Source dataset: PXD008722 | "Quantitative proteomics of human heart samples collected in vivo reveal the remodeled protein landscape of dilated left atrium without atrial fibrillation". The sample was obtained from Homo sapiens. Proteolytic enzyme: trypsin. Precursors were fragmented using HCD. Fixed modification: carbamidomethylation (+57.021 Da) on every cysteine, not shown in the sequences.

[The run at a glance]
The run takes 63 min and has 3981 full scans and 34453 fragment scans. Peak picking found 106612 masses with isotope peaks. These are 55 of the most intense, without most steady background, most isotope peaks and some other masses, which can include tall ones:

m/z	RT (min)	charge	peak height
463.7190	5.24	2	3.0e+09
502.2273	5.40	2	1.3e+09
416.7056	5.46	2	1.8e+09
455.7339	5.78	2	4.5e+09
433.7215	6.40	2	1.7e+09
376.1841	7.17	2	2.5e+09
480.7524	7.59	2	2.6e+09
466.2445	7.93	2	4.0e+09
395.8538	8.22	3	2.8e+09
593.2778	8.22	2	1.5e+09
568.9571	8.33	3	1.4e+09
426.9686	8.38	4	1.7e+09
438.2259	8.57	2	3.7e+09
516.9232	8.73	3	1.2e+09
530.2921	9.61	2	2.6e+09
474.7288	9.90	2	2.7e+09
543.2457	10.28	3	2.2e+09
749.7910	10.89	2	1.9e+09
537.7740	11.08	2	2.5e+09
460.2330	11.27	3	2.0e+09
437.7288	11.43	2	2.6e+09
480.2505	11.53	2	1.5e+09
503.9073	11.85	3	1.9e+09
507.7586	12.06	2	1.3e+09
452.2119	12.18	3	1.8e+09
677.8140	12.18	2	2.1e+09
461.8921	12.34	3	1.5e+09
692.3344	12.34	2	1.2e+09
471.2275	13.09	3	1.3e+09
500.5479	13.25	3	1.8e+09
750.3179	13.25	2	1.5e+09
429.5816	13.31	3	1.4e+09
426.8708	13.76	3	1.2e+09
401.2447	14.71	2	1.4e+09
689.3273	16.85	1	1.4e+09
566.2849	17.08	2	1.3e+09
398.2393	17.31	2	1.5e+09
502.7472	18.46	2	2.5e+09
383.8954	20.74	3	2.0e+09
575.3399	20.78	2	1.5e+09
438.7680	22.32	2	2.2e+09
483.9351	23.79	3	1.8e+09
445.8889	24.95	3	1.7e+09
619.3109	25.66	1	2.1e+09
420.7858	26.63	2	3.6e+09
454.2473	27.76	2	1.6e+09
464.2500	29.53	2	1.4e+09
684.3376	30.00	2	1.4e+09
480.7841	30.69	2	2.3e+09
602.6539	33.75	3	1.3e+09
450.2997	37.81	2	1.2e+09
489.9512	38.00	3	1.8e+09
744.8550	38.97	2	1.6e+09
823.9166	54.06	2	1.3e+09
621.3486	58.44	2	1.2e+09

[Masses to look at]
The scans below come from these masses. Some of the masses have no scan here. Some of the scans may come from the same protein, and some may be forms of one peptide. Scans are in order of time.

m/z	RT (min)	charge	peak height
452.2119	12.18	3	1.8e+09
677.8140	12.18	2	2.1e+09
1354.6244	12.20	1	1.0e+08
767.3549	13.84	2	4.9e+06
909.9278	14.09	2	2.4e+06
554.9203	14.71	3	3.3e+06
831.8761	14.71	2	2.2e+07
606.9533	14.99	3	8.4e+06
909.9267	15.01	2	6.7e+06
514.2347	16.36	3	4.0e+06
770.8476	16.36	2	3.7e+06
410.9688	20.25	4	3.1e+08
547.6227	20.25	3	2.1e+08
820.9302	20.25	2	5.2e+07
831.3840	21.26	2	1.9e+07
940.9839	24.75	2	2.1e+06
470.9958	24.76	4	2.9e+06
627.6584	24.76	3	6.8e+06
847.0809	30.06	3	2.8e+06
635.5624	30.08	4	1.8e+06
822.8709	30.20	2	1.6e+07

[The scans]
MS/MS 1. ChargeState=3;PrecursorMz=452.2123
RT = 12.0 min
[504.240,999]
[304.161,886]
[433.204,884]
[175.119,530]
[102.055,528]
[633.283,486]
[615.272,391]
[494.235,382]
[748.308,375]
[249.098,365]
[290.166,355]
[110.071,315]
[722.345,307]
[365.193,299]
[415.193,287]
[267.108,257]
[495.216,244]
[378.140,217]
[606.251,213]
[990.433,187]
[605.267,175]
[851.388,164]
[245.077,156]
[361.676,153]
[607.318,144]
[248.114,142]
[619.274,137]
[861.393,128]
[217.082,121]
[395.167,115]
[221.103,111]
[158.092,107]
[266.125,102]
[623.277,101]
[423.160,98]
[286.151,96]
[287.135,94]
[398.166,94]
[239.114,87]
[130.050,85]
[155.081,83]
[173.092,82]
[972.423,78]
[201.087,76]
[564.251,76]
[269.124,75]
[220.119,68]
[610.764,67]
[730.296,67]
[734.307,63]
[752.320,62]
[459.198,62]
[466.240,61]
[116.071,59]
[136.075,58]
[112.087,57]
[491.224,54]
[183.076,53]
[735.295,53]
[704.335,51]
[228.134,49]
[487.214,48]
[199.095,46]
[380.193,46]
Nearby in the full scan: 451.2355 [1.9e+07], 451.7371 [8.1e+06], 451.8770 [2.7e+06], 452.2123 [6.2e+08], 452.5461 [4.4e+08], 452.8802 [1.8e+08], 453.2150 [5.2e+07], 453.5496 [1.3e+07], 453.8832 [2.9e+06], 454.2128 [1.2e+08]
What each peak is:
- imm. E, 102.055
- imm. H, 110.071
- imm. R-NH3, 112.087
- y1-NH3, 158.092
- internal EA-CO, 173.092
- y1, 175.119
- internal EA-H2O, 183.076
- internal EA, 201.087
- internal DE-CO, 217.082
- b2, 228.134
- internal HE-CO, 239.114
- internal DE, 245.077
- internal HE-H2O, 249.098
- internal QH, 266.125
- internal HE, 267.108
- y2-H2O, 286.151
- y2-NH3, 287.135
- y2, 304.161
- b6++, 361.676
- b3, 365.193
- internal HEL, 380.193
- internal QHE, 395.167
- y3-H2O, 415.193
- y3, 433.204
- a4, 466.240
- y4-NH3, 487.214
- b4, 494.235
- internal HELD, 495.216
- y4, 504.240
- y9++, 564.251
- b5, 607.318
- y5-H2O, 615.272
- y10-H2O++, 619.274
- y5, 633.283
- b6-H2O, 704.335
- b6, 722.345
- y6-H2O, 730.296
- y6, 748.308
- b7, 851.388
- y7, 861.393
- y8-H2O, 972.423
- y8, 990.433
Plausible peptides: {"VQHELDEAEER": "99%"}
From: Myosin-6 (MYH6, P13533) (or a close relative)

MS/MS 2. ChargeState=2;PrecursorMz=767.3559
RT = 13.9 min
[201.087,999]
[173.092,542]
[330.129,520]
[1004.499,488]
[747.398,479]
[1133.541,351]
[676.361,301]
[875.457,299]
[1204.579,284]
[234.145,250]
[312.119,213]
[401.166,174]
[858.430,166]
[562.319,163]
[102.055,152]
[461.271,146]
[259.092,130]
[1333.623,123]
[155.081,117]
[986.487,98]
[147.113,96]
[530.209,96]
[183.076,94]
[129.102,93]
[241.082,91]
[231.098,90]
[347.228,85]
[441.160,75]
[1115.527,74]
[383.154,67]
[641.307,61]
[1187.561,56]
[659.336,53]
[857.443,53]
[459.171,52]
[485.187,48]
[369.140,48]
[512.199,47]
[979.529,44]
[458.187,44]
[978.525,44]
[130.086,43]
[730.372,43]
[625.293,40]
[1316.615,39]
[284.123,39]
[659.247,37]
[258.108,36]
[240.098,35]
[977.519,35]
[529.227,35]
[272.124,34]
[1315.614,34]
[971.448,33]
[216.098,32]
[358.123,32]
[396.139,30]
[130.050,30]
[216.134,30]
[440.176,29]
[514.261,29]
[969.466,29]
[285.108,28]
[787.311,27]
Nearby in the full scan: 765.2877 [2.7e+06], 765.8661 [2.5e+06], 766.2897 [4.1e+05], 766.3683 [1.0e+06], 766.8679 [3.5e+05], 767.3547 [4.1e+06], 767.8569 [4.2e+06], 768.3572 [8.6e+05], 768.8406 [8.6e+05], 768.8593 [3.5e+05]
What each peak is:
- imm. E, 102.055
- y1-H2O, 129.102
- y1-NH3, 130.086
- y1, 147.113
- a2, 173.092
- b2-H2O, 183.076
- b2, 201.087
- internal NT, 216.098
- y2-H2O, 216.134
- internal EE-CO, 231.098
- y2, 234.145
- internal EQ-H2O, 240.098
- internal EE-H2O, 241.082
- internal EQ, 258.108
- internal EE, 259.092
- b3-H2O, 312.119
- b3, 330.129
- y3, 347.228
- b4-H2O, 383.154
- b4, 401.166
- internal AEEQ, 458.187
- internal EEAE, 459.171
- y4, 461.271
- b5-H2O, 512.199
- b5, 530.209
- y5, 562.319
- b6, 659.247
- y6-NH3, 659.336
- y6, 676.361
- y7-NH3, 730.372
- y7, 747.398
- b7, 787.311
- y8-H2O, 857.443
- y8-NH3, 858.430
- y8, 875.457
- y9-H2O, 986.487
- y9, 1004.499
- y10-H2O, 1115.527
- y10, 1133.541
- y11-NH3, 1187.561
- y11, 1204.579
- y12-H2O, 1315.614
- y12-H2O 13C, 1316.615
- y12, 1333.623
Plausible peptides: {"AEEAEEQANTNLSK": "99%"}
From: Myosin-6 (MYH6, P13533) (or a close relative)

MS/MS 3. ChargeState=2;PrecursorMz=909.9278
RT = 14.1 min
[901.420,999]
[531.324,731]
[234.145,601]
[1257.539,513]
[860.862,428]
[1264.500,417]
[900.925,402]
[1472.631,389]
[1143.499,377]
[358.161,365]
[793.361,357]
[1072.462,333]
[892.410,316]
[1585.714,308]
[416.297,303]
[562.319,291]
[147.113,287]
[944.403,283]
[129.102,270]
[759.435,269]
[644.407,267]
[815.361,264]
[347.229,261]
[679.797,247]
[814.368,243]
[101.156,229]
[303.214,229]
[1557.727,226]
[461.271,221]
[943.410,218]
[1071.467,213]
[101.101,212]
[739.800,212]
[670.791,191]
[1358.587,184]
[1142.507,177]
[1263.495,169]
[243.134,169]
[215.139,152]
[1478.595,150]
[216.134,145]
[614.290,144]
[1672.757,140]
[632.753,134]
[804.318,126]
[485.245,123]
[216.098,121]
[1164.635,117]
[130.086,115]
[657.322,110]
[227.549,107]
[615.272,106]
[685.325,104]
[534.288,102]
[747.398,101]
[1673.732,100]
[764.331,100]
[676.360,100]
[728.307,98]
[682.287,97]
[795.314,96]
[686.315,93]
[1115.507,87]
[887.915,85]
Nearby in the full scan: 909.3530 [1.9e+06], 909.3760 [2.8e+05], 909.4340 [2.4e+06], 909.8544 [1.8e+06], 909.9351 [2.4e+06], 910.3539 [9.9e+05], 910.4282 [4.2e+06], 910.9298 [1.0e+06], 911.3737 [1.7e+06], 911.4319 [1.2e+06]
Compared with scan 2, this peptide measures about 285.14 Da heavier. Shared peaks include scan 2's y1, y2, y3, y4, y5, y6 and y7. Moved by the same mass: scan 2's b7 to 1072.462 (b9 here).
What each peak is:
- y1-H2O, 129.102
- y1-NH3, 130.086
- y1, 147.113
- internal NT, 216.098
- y2-H2O, 216.134
- y2, 234.145
- y3, 347.229
- y4, 461.271
- b4, 485.245
- y5, 562.319
- b5, 614.290
- b12-H2O++, 670.791
- y6, 676.360
- b12++, 679.797
- b6, 685.325
- b13-NH3++, 728.307
- y7, 747.398
- b14++, 793.361
- b7, 814.368
- precursor-H2O++, 900.925
- precursor-NH3++, 901.420
- b8, 943.410
- b9, 1072.462
- b10, 1143.499
- b11, 1257.539
- b12, 1358.587
- b13, 1472.631
- b14, 1585.714
- b15, 1672.757
Plausible peptides: {"RQAEEAEEQ[Deamidated]ANTNLSK": "90%", "RQAEEAEEQAN[Deamidated]TNLSK": "5%"}
From: Myosin-6 (MYH6, P13533) (or a close relative)

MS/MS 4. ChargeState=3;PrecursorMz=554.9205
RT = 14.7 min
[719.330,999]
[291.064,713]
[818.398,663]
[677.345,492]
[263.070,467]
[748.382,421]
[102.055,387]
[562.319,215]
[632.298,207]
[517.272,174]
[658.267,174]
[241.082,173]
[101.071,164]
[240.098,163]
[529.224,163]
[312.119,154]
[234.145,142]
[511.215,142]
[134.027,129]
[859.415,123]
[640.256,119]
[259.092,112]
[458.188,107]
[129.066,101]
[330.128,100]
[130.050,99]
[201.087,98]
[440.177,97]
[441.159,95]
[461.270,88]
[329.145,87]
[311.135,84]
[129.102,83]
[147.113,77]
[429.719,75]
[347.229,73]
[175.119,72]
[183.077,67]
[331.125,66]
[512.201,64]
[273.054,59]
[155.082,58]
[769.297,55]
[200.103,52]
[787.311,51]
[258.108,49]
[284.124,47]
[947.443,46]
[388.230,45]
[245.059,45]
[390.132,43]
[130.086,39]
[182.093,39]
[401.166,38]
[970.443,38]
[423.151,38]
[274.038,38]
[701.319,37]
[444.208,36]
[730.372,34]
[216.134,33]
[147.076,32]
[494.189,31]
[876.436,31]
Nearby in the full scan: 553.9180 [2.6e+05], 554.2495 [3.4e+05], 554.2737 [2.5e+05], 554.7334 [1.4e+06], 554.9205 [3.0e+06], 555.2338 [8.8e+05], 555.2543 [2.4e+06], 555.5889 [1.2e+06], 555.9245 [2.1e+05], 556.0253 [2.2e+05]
Compared with scan 3, this peptide measures about 156.10 Da lighter. Shared peaks include that scan's y1, y2, y3, y4 and y5. Shifted by that mass: that scan's b4 to 329.145 (b3 here), b5 to 458.188 (b4 here), b6 to 529.224 (b5 here), b7 to 658.267 (b6 here), b8 to 787.311 (b7 here).
What each peak is:
- a1, 101.071
- imm. E, 102.055
- y1-H2O, 129.102
- y1-NH3, 130.086
- y1, 147.113
- b2-H2O, 182.093
- b2-NH3, 183.077
- b2, 200.103
- y2-H2O, 216.134
- y2, 234.145
- b3-H2O, 311.135
- b3-NH3, 312.119
- b3, 329.145
- internal AEE, 330.128
- internal N[Deamidated]TN, 331.125
- y3, 347.229
- internal AEEA, 401.166
- y8-H2O++, 429.719
- b4-H2O, 440.177
- b4-NH3, 441.159
- internal N[Deamidated]TNL, 444.208
- b4, 458.188
- y4, 461.270
- b5-H2O, 511.215
- b5-NH3, 512.201
- b5, 529.224
- y5, 562.319
- b6-H2O, 640.256
- b6, 658.267
- y6, 677.345
- y7-H2O, 730.372
- y7, 748.382
- b7-H2O, 769.297
- b7, 787.311
- y8-NH3, 859.415
- y8, 876.436
Plausible peptides: {"QAEEAEEQAN[Deamidated]TNLSK": "99%"}
From: Myosin-6 (MYH6, P13533) (or a close relative)

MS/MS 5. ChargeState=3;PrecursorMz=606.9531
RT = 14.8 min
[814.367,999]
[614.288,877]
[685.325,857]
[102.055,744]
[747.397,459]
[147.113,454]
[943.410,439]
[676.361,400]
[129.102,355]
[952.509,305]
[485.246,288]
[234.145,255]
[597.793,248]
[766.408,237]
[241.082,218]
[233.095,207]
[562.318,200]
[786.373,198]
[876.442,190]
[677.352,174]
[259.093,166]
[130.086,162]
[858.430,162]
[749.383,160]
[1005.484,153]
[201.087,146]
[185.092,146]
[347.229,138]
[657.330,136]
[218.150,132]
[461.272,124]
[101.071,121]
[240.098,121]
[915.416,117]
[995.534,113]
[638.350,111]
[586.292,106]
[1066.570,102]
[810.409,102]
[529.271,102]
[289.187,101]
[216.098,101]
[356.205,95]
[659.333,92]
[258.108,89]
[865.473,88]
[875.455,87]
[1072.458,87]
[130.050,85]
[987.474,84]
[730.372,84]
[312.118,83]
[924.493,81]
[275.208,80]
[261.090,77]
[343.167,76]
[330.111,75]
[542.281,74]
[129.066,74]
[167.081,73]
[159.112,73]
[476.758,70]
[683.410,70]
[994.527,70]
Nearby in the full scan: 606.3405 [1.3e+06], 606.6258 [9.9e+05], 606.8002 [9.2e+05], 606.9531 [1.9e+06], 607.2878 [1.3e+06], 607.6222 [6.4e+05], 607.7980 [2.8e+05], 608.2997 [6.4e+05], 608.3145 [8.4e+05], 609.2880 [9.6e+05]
Same neutral mass as scan 3, at another charge. The peaks in common include scan 3's b9, y1, y2, y3, y4, y5, y6 and y7.
What each peak is:
- imm. Q, 101.071
- imm. E, 102.055
- y1-H2O, 129.102
- y1-NH3, 130.086
- y1, 147.113
- internal AE, 201.087
- internal NT, 216.098
- y2, 234.145
- internal EE-H2O, 241.082
- internal EE, 259.093
- b6++, 343.167
- y3, 347.229
- b3, 356.205
- y4, 461.272
- b4, 485.246
- y5, 562.318
- a5, 586.292
- b5, 614.288
- a6, 657.330
- y6-NH3, 659.333
- y6, 676.361
- b6, 685.325
- y7-NH3, 730.372
- y7, 747.397
- a7, 786.373
- b7, 814.367
- y8-H2O, 858.430
- y8, 876.442
- a8, 915.416
- b8, 943.410
- y9-H2O, 987.474
- y9, 1005.484
- b9, 1072.458
Plausible peptides: {"RQAEEAEEQ[Deamidated]ANTNLSK": "99%"}
From: Myosin-6 (MYH6, P13533) (or a close relative)

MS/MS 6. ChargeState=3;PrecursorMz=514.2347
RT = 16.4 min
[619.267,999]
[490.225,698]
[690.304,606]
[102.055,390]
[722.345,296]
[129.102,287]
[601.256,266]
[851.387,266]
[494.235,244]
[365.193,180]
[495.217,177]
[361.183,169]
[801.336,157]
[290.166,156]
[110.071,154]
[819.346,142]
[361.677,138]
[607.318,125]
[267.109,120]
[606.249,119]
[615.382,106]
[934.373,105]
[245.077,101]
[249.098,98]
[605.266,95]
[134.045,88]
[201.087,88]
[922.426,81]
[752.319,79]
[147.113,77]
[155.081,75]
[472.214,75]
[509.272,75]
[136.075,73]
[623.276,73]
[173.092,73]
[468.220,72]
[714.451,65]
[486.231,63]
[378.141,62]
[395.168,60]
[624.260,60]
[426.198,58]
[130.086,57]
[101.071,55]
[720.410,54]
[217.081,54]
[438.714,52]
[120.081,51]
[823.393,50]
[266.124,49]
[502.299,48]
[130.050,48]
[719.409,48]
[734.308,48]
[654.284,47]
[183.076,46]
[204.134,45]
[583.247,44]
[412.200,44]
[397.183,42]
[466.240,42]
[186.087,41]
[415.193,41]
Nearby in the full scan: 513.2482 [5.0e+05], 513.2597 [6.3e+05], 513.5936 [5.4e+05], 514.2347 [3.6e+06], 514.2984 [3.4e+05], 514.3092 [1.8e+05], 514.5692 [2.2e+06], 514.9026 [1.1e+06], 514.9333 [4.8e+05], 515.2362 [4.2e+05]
Compared with scan 1, this peptide measures about 186.07 Da heavier. Shared peaks include that scan's b3, b4, b5, b6, b6++ and b7. Shifted by that mass: scan 1's y1 to 361.183 (y3 here), y2 to 490.225 (y4 here), y3 to 619.267 (y5 here), y4 to 690.304 (y6 here), y5 to 819.346 (y7 here).
What each peak is:
- imm. Q, 101.071
- imm. E, 102.055
- imm. H, 110.071
- y1, 134.045
- internal EA-CO, 173.092
- internal EA-H2O, 183.076
- internal EA, 201.087
- internal DE-CO, 217.081
- internal DE, 245.077
- internal HE-H2O, 249.098
- internal QH, 266.124
- internal HE, 267.109
- y3, 361.183
- b6++, 361.677
- b3, 365.193
- internal QHE, 395.168
- internal EER-H2O, 397.183
- internal EER, 415.193
- b7++, 426.198
- a4, 466.240
- y4-H2O, 472.214
- internal AEER, 486.231
- y4, 490.225
- b4, 494.235
- internal HELD, 495.217
- y5-H2O, 601.256
- b5, 607.318
- y5, 619.267
- y6, 690.304
- b6, 722.345
- y7-H2O, 801.336
- y7, 819.346
- a7, 823.393
- b7, 851.387
- b8, 922.426
- y8, 934.373
Plausible peptides: {"VQHELDEAEERAD": "99%"}
From: Myosin-6 (MYH6, P13533) (or a close relative)

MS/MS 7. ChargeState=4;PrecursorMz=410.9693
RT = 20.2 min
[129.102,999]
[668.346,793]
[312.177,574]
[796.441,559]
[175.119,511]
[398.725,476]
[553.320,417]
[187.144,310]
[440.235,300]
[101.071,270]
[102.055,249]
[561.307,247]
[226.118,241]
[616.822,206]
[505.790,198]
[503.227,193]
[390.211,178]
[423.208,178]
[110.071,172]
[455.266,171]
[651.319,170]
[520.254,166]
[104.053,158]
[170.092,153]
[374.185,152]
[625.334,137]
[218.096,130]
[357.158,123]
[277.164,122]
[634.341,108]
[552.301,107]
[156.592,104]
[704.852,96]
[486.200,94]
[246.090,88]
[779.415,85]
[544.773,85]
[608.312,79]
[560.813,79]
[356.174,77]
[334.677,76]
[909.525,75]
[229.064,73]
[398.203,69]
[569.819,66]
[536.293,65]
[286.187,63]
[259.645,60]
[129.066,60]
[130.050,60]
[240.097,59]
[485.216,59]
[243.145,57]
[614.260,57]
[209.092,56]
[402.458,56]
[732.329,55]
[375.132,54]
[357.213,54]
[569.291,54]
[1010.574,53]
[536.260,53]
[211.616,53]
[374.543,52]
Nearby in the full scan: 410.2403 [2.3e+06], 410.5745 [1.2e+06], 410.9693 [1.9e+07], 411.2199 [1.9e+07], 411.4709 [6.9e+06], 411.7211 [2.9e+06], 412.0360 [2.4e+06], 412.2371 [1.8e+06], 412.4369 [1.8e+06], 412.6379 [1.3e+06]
What each peak is:
- imm. Q, 101.071
- imm. E, 102.055
- imm. M, 104.053
- imm. H, 110.071
- y2++, 156.592
- y1, 175.119
- internal NM-CO, 218.096
- b2-NH3, 226.118
- b2, 243.145
- internal NM, 246.090
- y4++, 277.164
- y2, 312.177
- y5++, 334.677
- b3-H2O, 356.174
- b3-NH3, 357.158
- internal IKD, 357.213
- b3, 374.185
- internal NME, 375.132
- y6-NH3++, 390.211
- y6++, 398.725
- b7++, 423.208
- y3, 440.235
- y7++, 455.266
- b4-H2O, 485.216
- b4-NH3, 486.200
- b4, 503.227
- y8++, 505.790
- b9-NH3++, 536.260
- y4-NH3, 536.293
- b9++, 544.773
- y4, 553.320
- y9-H2O++, 560.813
- y9-NH3++, 561.307
- y9++, 569.819
- b5-NH3, 614.260
- y10-H2O++, 625.334
- y10++, 634.341
- y5-NH3, 651.319
- y5, 668.346
- b6, 732.329
- y6-NH3, 779.415
- y6, 796.441
- y7, 909.525
- y8, 1010.574
Plausible peptides: {"KNMEQTIKDLQHR": "99%"}
From: Myosin-6 (MYH6, P13533) (or a close relative)

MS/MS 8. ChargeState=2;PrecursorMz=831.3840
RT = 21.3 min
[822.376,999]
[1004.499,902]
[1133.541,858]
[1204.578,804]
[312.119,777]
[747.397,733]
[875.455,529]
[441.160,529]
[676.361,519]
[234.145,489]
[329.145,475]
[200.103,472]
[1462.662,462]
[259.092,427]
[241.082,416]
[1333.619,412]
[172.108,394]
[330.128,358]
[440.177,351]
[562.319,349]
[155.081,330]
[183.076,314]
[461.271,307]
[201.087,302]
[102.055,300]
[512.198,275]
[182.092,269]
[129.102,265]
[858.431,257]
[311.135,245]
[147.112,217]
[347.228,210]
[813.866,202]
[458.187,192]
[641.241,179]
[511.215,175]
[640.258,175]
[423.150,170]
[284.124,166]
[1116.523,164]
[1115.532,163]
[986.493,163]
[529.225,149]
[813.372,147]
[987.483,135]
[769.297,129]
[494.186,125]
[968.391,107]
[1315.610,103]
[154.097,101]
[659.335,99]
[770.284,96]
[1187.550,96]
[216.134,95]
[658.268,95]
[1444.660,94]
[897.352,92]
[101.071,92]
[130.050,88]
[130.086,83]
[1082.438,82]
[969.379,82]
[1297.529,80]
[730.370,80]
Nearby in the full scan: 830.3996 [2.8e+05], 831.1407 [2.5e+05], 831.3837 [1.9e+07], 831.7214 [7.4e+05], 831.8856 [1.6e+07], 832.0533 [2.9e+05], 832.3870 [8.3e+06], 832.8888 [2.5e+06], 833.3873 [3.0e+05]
Against scan 4, the neutral mass is about 0.99 Da lighter. The peaks in common include that scan's b4, b5, b6, y1, y2, y3, y4 and y5. Shifted by that mass: that scan's y6 to 676.361, y7 to 747.397, y8 to 875.455.
What each peak is:
- a1, 101.071
- imm. E, 102.055
- y1-H2O, 129.102
- y1-NH3, 130.086
- y1, 147.112
- a2, 172.108
- b2-H2O, 182.092
- b2-NH3, 183.076
- b2, 200.103
- internal AE, 201.087
- y2-H2O, 216.134
- y2, 234.145
- internal EE-H2O, 241.082
- internal EE, 259.092
- b3-H2O, 311.135
- b3-NH3, 312.119
- b3, 329.145
- internal AEE, 330.128
- y3, 347.228
- b4-H2O, 440.177
- b4-NH3, 441.160
- b4, 458.187
- y4, 461.271
- b5-H2O, 511.215
- b5-NH3, 512.198
- b5, 529.225
- y5, 562.319
- b6-H2O, 640.258
- b6-NH3, 641.241
- b6, 658.268
- y6-NH3, 659.335
- y6, 676.361
- y7-NH3, 730.370
- y7, 747.397
- b7-H2O, 769.297
- b7-NH3, 770.284
- precursor-H2O++, 822.376
- y8-NH3, 858.431
- y8, 875.455
- b8-H2O, 897.352
- b9-H2O, 968.391
- b9-NH3, 969.379
- y9-H2O, 986.493
- y9, 1004.499
- b10-H2O, 1082.438
- y10-H2O, 1115.532
- y10-NH3, 1116.523
- y10, 1133.541
- y11-NH3, 1187.550
- y11, 1204.578
- b12-H2O, 1297.529
- y12-H2O, 1315.610
- y12, 1333.619
- y13-H2O, 1444.660
- y13, 1462.662
Plausible peptides: {"QAEEAEEQANTNLSK": "99%"}
From: Myosin-6 (MYH6, P13533) (or a close relative)

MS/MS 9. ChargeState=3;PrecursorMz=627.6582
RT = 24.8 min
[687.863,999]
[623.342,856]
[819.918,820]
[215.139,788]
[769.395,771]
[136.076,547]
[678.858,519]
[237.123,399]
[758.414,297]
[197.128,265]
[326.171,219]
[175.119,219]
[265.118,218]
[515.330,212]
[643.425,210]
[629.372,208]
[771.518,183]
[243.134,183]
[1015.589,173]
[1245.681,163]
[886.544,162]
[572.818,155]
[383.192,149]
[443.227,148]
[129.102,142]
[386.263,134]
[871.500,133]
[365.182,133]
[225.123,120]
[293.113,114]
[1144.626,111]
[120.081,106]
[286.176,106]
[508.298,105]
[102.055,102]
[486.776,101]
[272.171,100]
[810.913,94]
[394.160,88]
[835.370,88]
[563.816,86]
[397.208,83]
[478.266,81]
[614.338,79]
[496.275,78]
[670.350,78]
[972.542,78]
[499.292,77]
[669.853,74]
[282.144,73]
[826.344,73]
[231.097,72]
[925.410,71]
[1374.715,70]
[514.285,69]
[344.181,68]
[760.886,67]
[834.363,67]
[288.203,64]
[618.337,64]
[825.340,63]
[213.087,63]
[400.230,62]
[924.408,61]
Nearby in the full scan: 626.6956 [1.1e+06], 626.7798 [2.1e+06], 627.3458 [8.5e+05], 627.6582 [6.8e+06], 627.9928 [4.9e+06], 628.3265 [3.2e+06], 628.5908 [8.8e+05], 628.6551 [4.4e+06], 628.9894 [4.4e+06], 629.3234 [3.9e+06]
What each peak is:
- a1, 102.055
- imm. Y, 136.076
- y1, 175.119
- internal Q[Deamidated]T-H2O, 213.087
- a2, 215.139
- b2-H2O, 225.123
- internal Q[Deamidated]T, 231.097
- internal TY-CO, 237.123
- b2, 243.134
- internal TY, 265.118
- y2, 288.203
- internal YQ[Deamidated], 293.113
- b3-H2O, 326.171
- b3, 344.181
- y6++, 386.263
- internal TYQ[Deamidated], 394.160
- y8-H2O++, 499.292
- y8++, 508.298
- y4, 515.330
- y9-H2O++, 563.816
- y9++, 572.818
- y10-H2O++, 614.338
- y10++, 623.342
- y5, 643.425
- y11-H2O++, 678.858
- y11++, 687.863
- y12-NH3++, 760.886
- y12++, 769.395
- y6, 771.518
- y13-H2O++, 810.913
- y13++, 819.918
- y7, 886.544
- y8, 1015.589
- y9, 1144.626
- y10, 1245.681
- y11, 1374.715
Plausible peptides: {"ELTYQ[Deamidated]TEEDKKNLLR": "99%"}
From: Myosin-6 (MYH6, P13533)

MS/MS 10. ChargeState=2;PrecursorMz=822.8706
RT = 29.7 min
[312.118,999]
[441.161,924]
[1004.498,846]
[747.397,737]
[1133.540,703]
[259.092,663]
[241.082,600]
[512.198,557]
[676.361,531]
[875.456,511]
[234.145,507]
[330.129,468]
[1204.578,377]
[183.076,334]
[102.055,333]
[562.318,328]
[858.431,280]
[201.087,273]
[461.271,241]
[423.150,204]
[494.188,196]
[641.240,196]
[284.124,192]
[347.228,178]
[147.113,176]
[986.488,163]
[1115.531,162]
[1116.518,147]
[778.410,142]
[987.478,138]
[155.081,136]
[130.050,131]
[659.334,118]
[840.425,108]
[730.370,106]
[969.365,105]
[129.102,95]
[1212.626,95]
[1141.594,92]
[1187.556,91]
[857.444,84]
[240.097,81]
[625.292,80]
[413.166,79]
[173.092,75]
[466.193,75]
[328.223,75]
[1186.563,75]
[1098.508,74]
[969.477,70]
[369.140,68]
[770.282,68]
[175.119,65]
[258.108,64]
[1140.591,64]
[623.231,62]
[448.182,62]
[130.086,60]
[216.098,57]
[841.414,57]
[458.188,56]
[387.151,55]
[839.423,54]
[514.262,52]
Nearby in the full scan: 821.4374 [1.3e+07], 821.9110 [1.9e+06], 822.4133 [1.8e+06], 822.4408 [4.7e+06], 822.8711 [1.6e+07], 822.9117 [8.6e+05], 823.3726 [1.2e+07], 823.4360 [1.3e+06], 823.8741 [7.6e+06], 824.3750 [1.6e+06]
Compared with scan 8, this peptide measures about 17.03 Da lighter. Shared peaks include that scan's y4, y5, y6, y7, y8, y9, y10 and y11. Moved by the same mass: that scan's b2 to 183.076, b3 to 312.118, b4 to 441.161, b5 to 512.198, b6 to 641.240.
What each peak is:
- imm. E, 102.055
- y1-H2O, 129.102
- y1-NH3, 130.086
- y1, 147.113
- a2, 155.081
- internal AE-CO, 173.092
- b2, 183.076
- internal AE, 201.087
- internal NT, 216.098
- y2, 234.145
- internal EQ-H2O, 240.097
- internal EE-H2O, 241.082
- internal EQ, 258.108
- internal EE, 259.092
- a3, 284.124
- b3, 312.118
- internal AEE, 330.129
- y3, 347.228
- internal EEQ-H2O, 369.140
- internal EEQ, 387.151
- a4, 413.166
- b4-H2O, 423.150
- b4, 441.161
- internal AEEQ, 458.188
- y4, 461.271
- b5-H2O, 494.188
- b5, 512.198
- y5, 562.318
- b6-H2O, 623.231
- b6, 641.240
- y6-NH3, 659.334
- y6, 676.361
- y7-NH3, 730.370
- y7, 747.397
- b7, 770.282
- y8-H2O, 857.444
- y8-NH3, 858.431
- y8, 875.456
- y9-H2O, 986.488
- y9-NH3, 987.478
- y9, 1004.498
- y10-H2O, 1115.531
- y10-NH3, 1116.518
- y10, 1133.540
- y11-H2O, 1186.563
- y11-NH3, 1187.556
- y11, 1204.578
Plausible peptides: {"[Gln->pyro-Glu]-QAEEAEEQANTNLSK": "99%"}
From: Myosin-6 (MYH6, P13533) (or a close relative)

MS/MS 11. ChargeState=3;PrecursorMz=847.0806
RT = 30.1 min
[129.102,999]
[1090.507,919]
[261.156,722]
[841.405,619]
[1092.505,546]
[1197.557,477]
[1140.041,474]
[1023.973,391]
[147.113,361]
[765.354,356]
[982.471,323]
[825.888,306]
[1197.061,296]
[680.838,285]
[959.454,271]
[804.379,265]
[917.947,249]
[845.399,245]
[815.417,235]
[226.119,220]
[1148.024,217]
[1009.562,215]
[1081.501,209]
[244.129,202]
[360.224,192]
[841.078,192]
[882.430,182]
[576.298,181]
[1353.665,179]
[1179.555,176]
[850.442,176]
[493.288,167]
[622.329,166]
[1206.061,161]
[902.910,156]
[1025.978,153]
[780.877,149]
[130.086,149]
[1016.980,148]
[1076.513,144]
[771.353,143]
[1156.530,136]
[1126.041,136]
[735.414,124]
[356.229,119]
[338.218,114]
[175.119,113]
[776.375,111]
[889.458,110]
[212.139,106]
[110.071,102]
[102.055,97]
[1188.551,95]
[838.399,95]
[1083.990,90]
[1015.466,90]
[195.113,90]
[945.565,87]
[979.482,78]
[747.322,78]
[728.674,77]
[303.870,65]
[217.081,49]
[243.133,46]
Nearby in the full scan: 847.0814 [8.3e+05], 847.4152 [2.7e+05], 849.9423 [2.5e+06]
What each peak is:
- imm. E, 102.055
- imm. H, 110.071
- y1-H2O, 129.102
- y1-NH3, 130.086
- y1, 147.113
- internal ES, 217.081
- internal EL, 243.133
- y2-NH3, 244.129
- y2, 261.156
- b3-H2O, 338.218
- b3, 356.229
- y3, 360.224
- b4, 493.288
- y5, 576.298
- b5, 622.329
- y12++, 680.838
- y19+++, 728.674
- b6, 735.414
- y20+++, 771.353
- y7, 776.375
- y14++, 780.877
- y21+++, 804.379
- b14++, 825.888
- precursor-H2O+++, 841.078
- precursor-NH3+++, 841.405
- y15++, 845.399
- b7, 850.442
- b15++, 882.430
- y8, 889.458
- y16++, 902.910
- b16++, 917.947
- y17++, 959.454
- b8, 979.482
- b17++, 982.471
- y18-NH3++, 1015.466
- b18-H2O++, 1016.980
- y18++, 1023.973
- b18++, 1025.978
- b19-H2O++, 1081.501
- y19-NH3++, 1083.990
- b19++, 1090.507
- y19++, 1092.505
- b20++, 1140.041
- y20-NH3++, 1148.024
- y20++, 1156.530
- b10, 1179.555
- b21-NH3++, 1188.551
- b21++, 1197.061
- y21-NH3++, 1197.557
- y21++, 1206.061
Plausible peptides: {"KVQHELDEAEERADIAESQ[Deamidated]VNK": "98%"}
From: Myosin-6 (MYH6, P13533) (or a close relative)

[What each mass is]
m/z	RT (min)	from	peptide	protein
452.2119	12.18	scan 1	VQHELDEAEER	MYH6 (or a close relative)
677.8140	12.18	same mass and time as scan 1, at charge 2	VQHELDEAEER	MYH6 (or a close relative)
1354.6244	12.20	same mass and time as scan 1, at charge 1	VQHELDEAEER	MYH6 (or a close relative)
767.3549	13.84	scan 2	AEEAEEQANTNLSK	MYH6 (or a close relative)
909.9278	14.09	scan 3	RQAEEAEEQ[Deamidated]ANTNLSK (site uncertain)	MYH6 (or a close relative)
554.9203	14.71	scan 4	QAEEAEEQAN[Deamidated]TNLSK	MYH6 (or a close relative)
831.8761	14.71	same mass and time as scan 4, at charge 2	QAEEAEEQAN[Deamidated]TNLSK	MYH6 (or a close relative)
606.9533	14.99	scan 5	RQAEEAEEQ[Deamidated]ANTNLSK	MYH6 (or a close relative)
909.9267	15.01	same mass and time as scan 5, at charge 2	RQAEEAEEQ[Deamidated]ANTNLSK	MYH6 (or a close relative)
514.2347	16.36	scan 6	VQHELDEAEERAD	MYH6 (or a close relative)
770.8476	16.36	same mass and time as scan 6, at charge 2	VQHELDEAEERAD	MYH6 (or a close relative)
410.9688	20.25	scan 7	KNMEQTIKDLQHR	MYH6 (or a close relative)
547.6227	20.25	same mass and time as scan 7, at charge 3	KNMEQTIKDLQHR	MYH6 (or a close relative)
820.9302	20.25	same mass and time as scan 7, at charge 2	KNMEQTIKDLQHR	MYH6 (or a close relative)
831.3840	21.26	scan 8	QAEEAEEQANTNLSK	MYH6 (or a close relative)
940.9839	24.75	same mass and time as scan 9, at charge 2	ELTYQ[Deamidated]TEEDKKNLLR	MYH6
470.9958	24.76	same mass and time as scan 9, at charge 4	ELTYQ[Deamidated]TEEDKKNLLR	MYH6
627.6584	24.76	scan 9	ELTYQ[Deamidated]TEEDKKNLLR	MYH6
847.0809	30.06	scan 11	KVQHELDEAEERADIAESQ[Deamidated]VNK	MYH6 (or a close relative)
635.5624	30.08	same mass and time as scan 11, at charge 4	KVQHELDEAEERADIAESQ[Deamidated]VNK	MYH6 (or a close relative)
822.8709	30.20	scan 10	[Gln->pyro-Glu]-QAEEAEEQANTNLSK	MYH6 (or a close relative)

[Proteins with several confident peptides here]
- Scans 1, 2, 3, 4, 5, 6, 7, 8, 9, 10 and 11: 8 peptides of Myosin-6 (MYH6, P13533). These scans cover residues 1786-1798, 1851-1865, 1882-1897 and 1900-1921 of its 1939 residues. 7 of the peptides could also come from a close relative.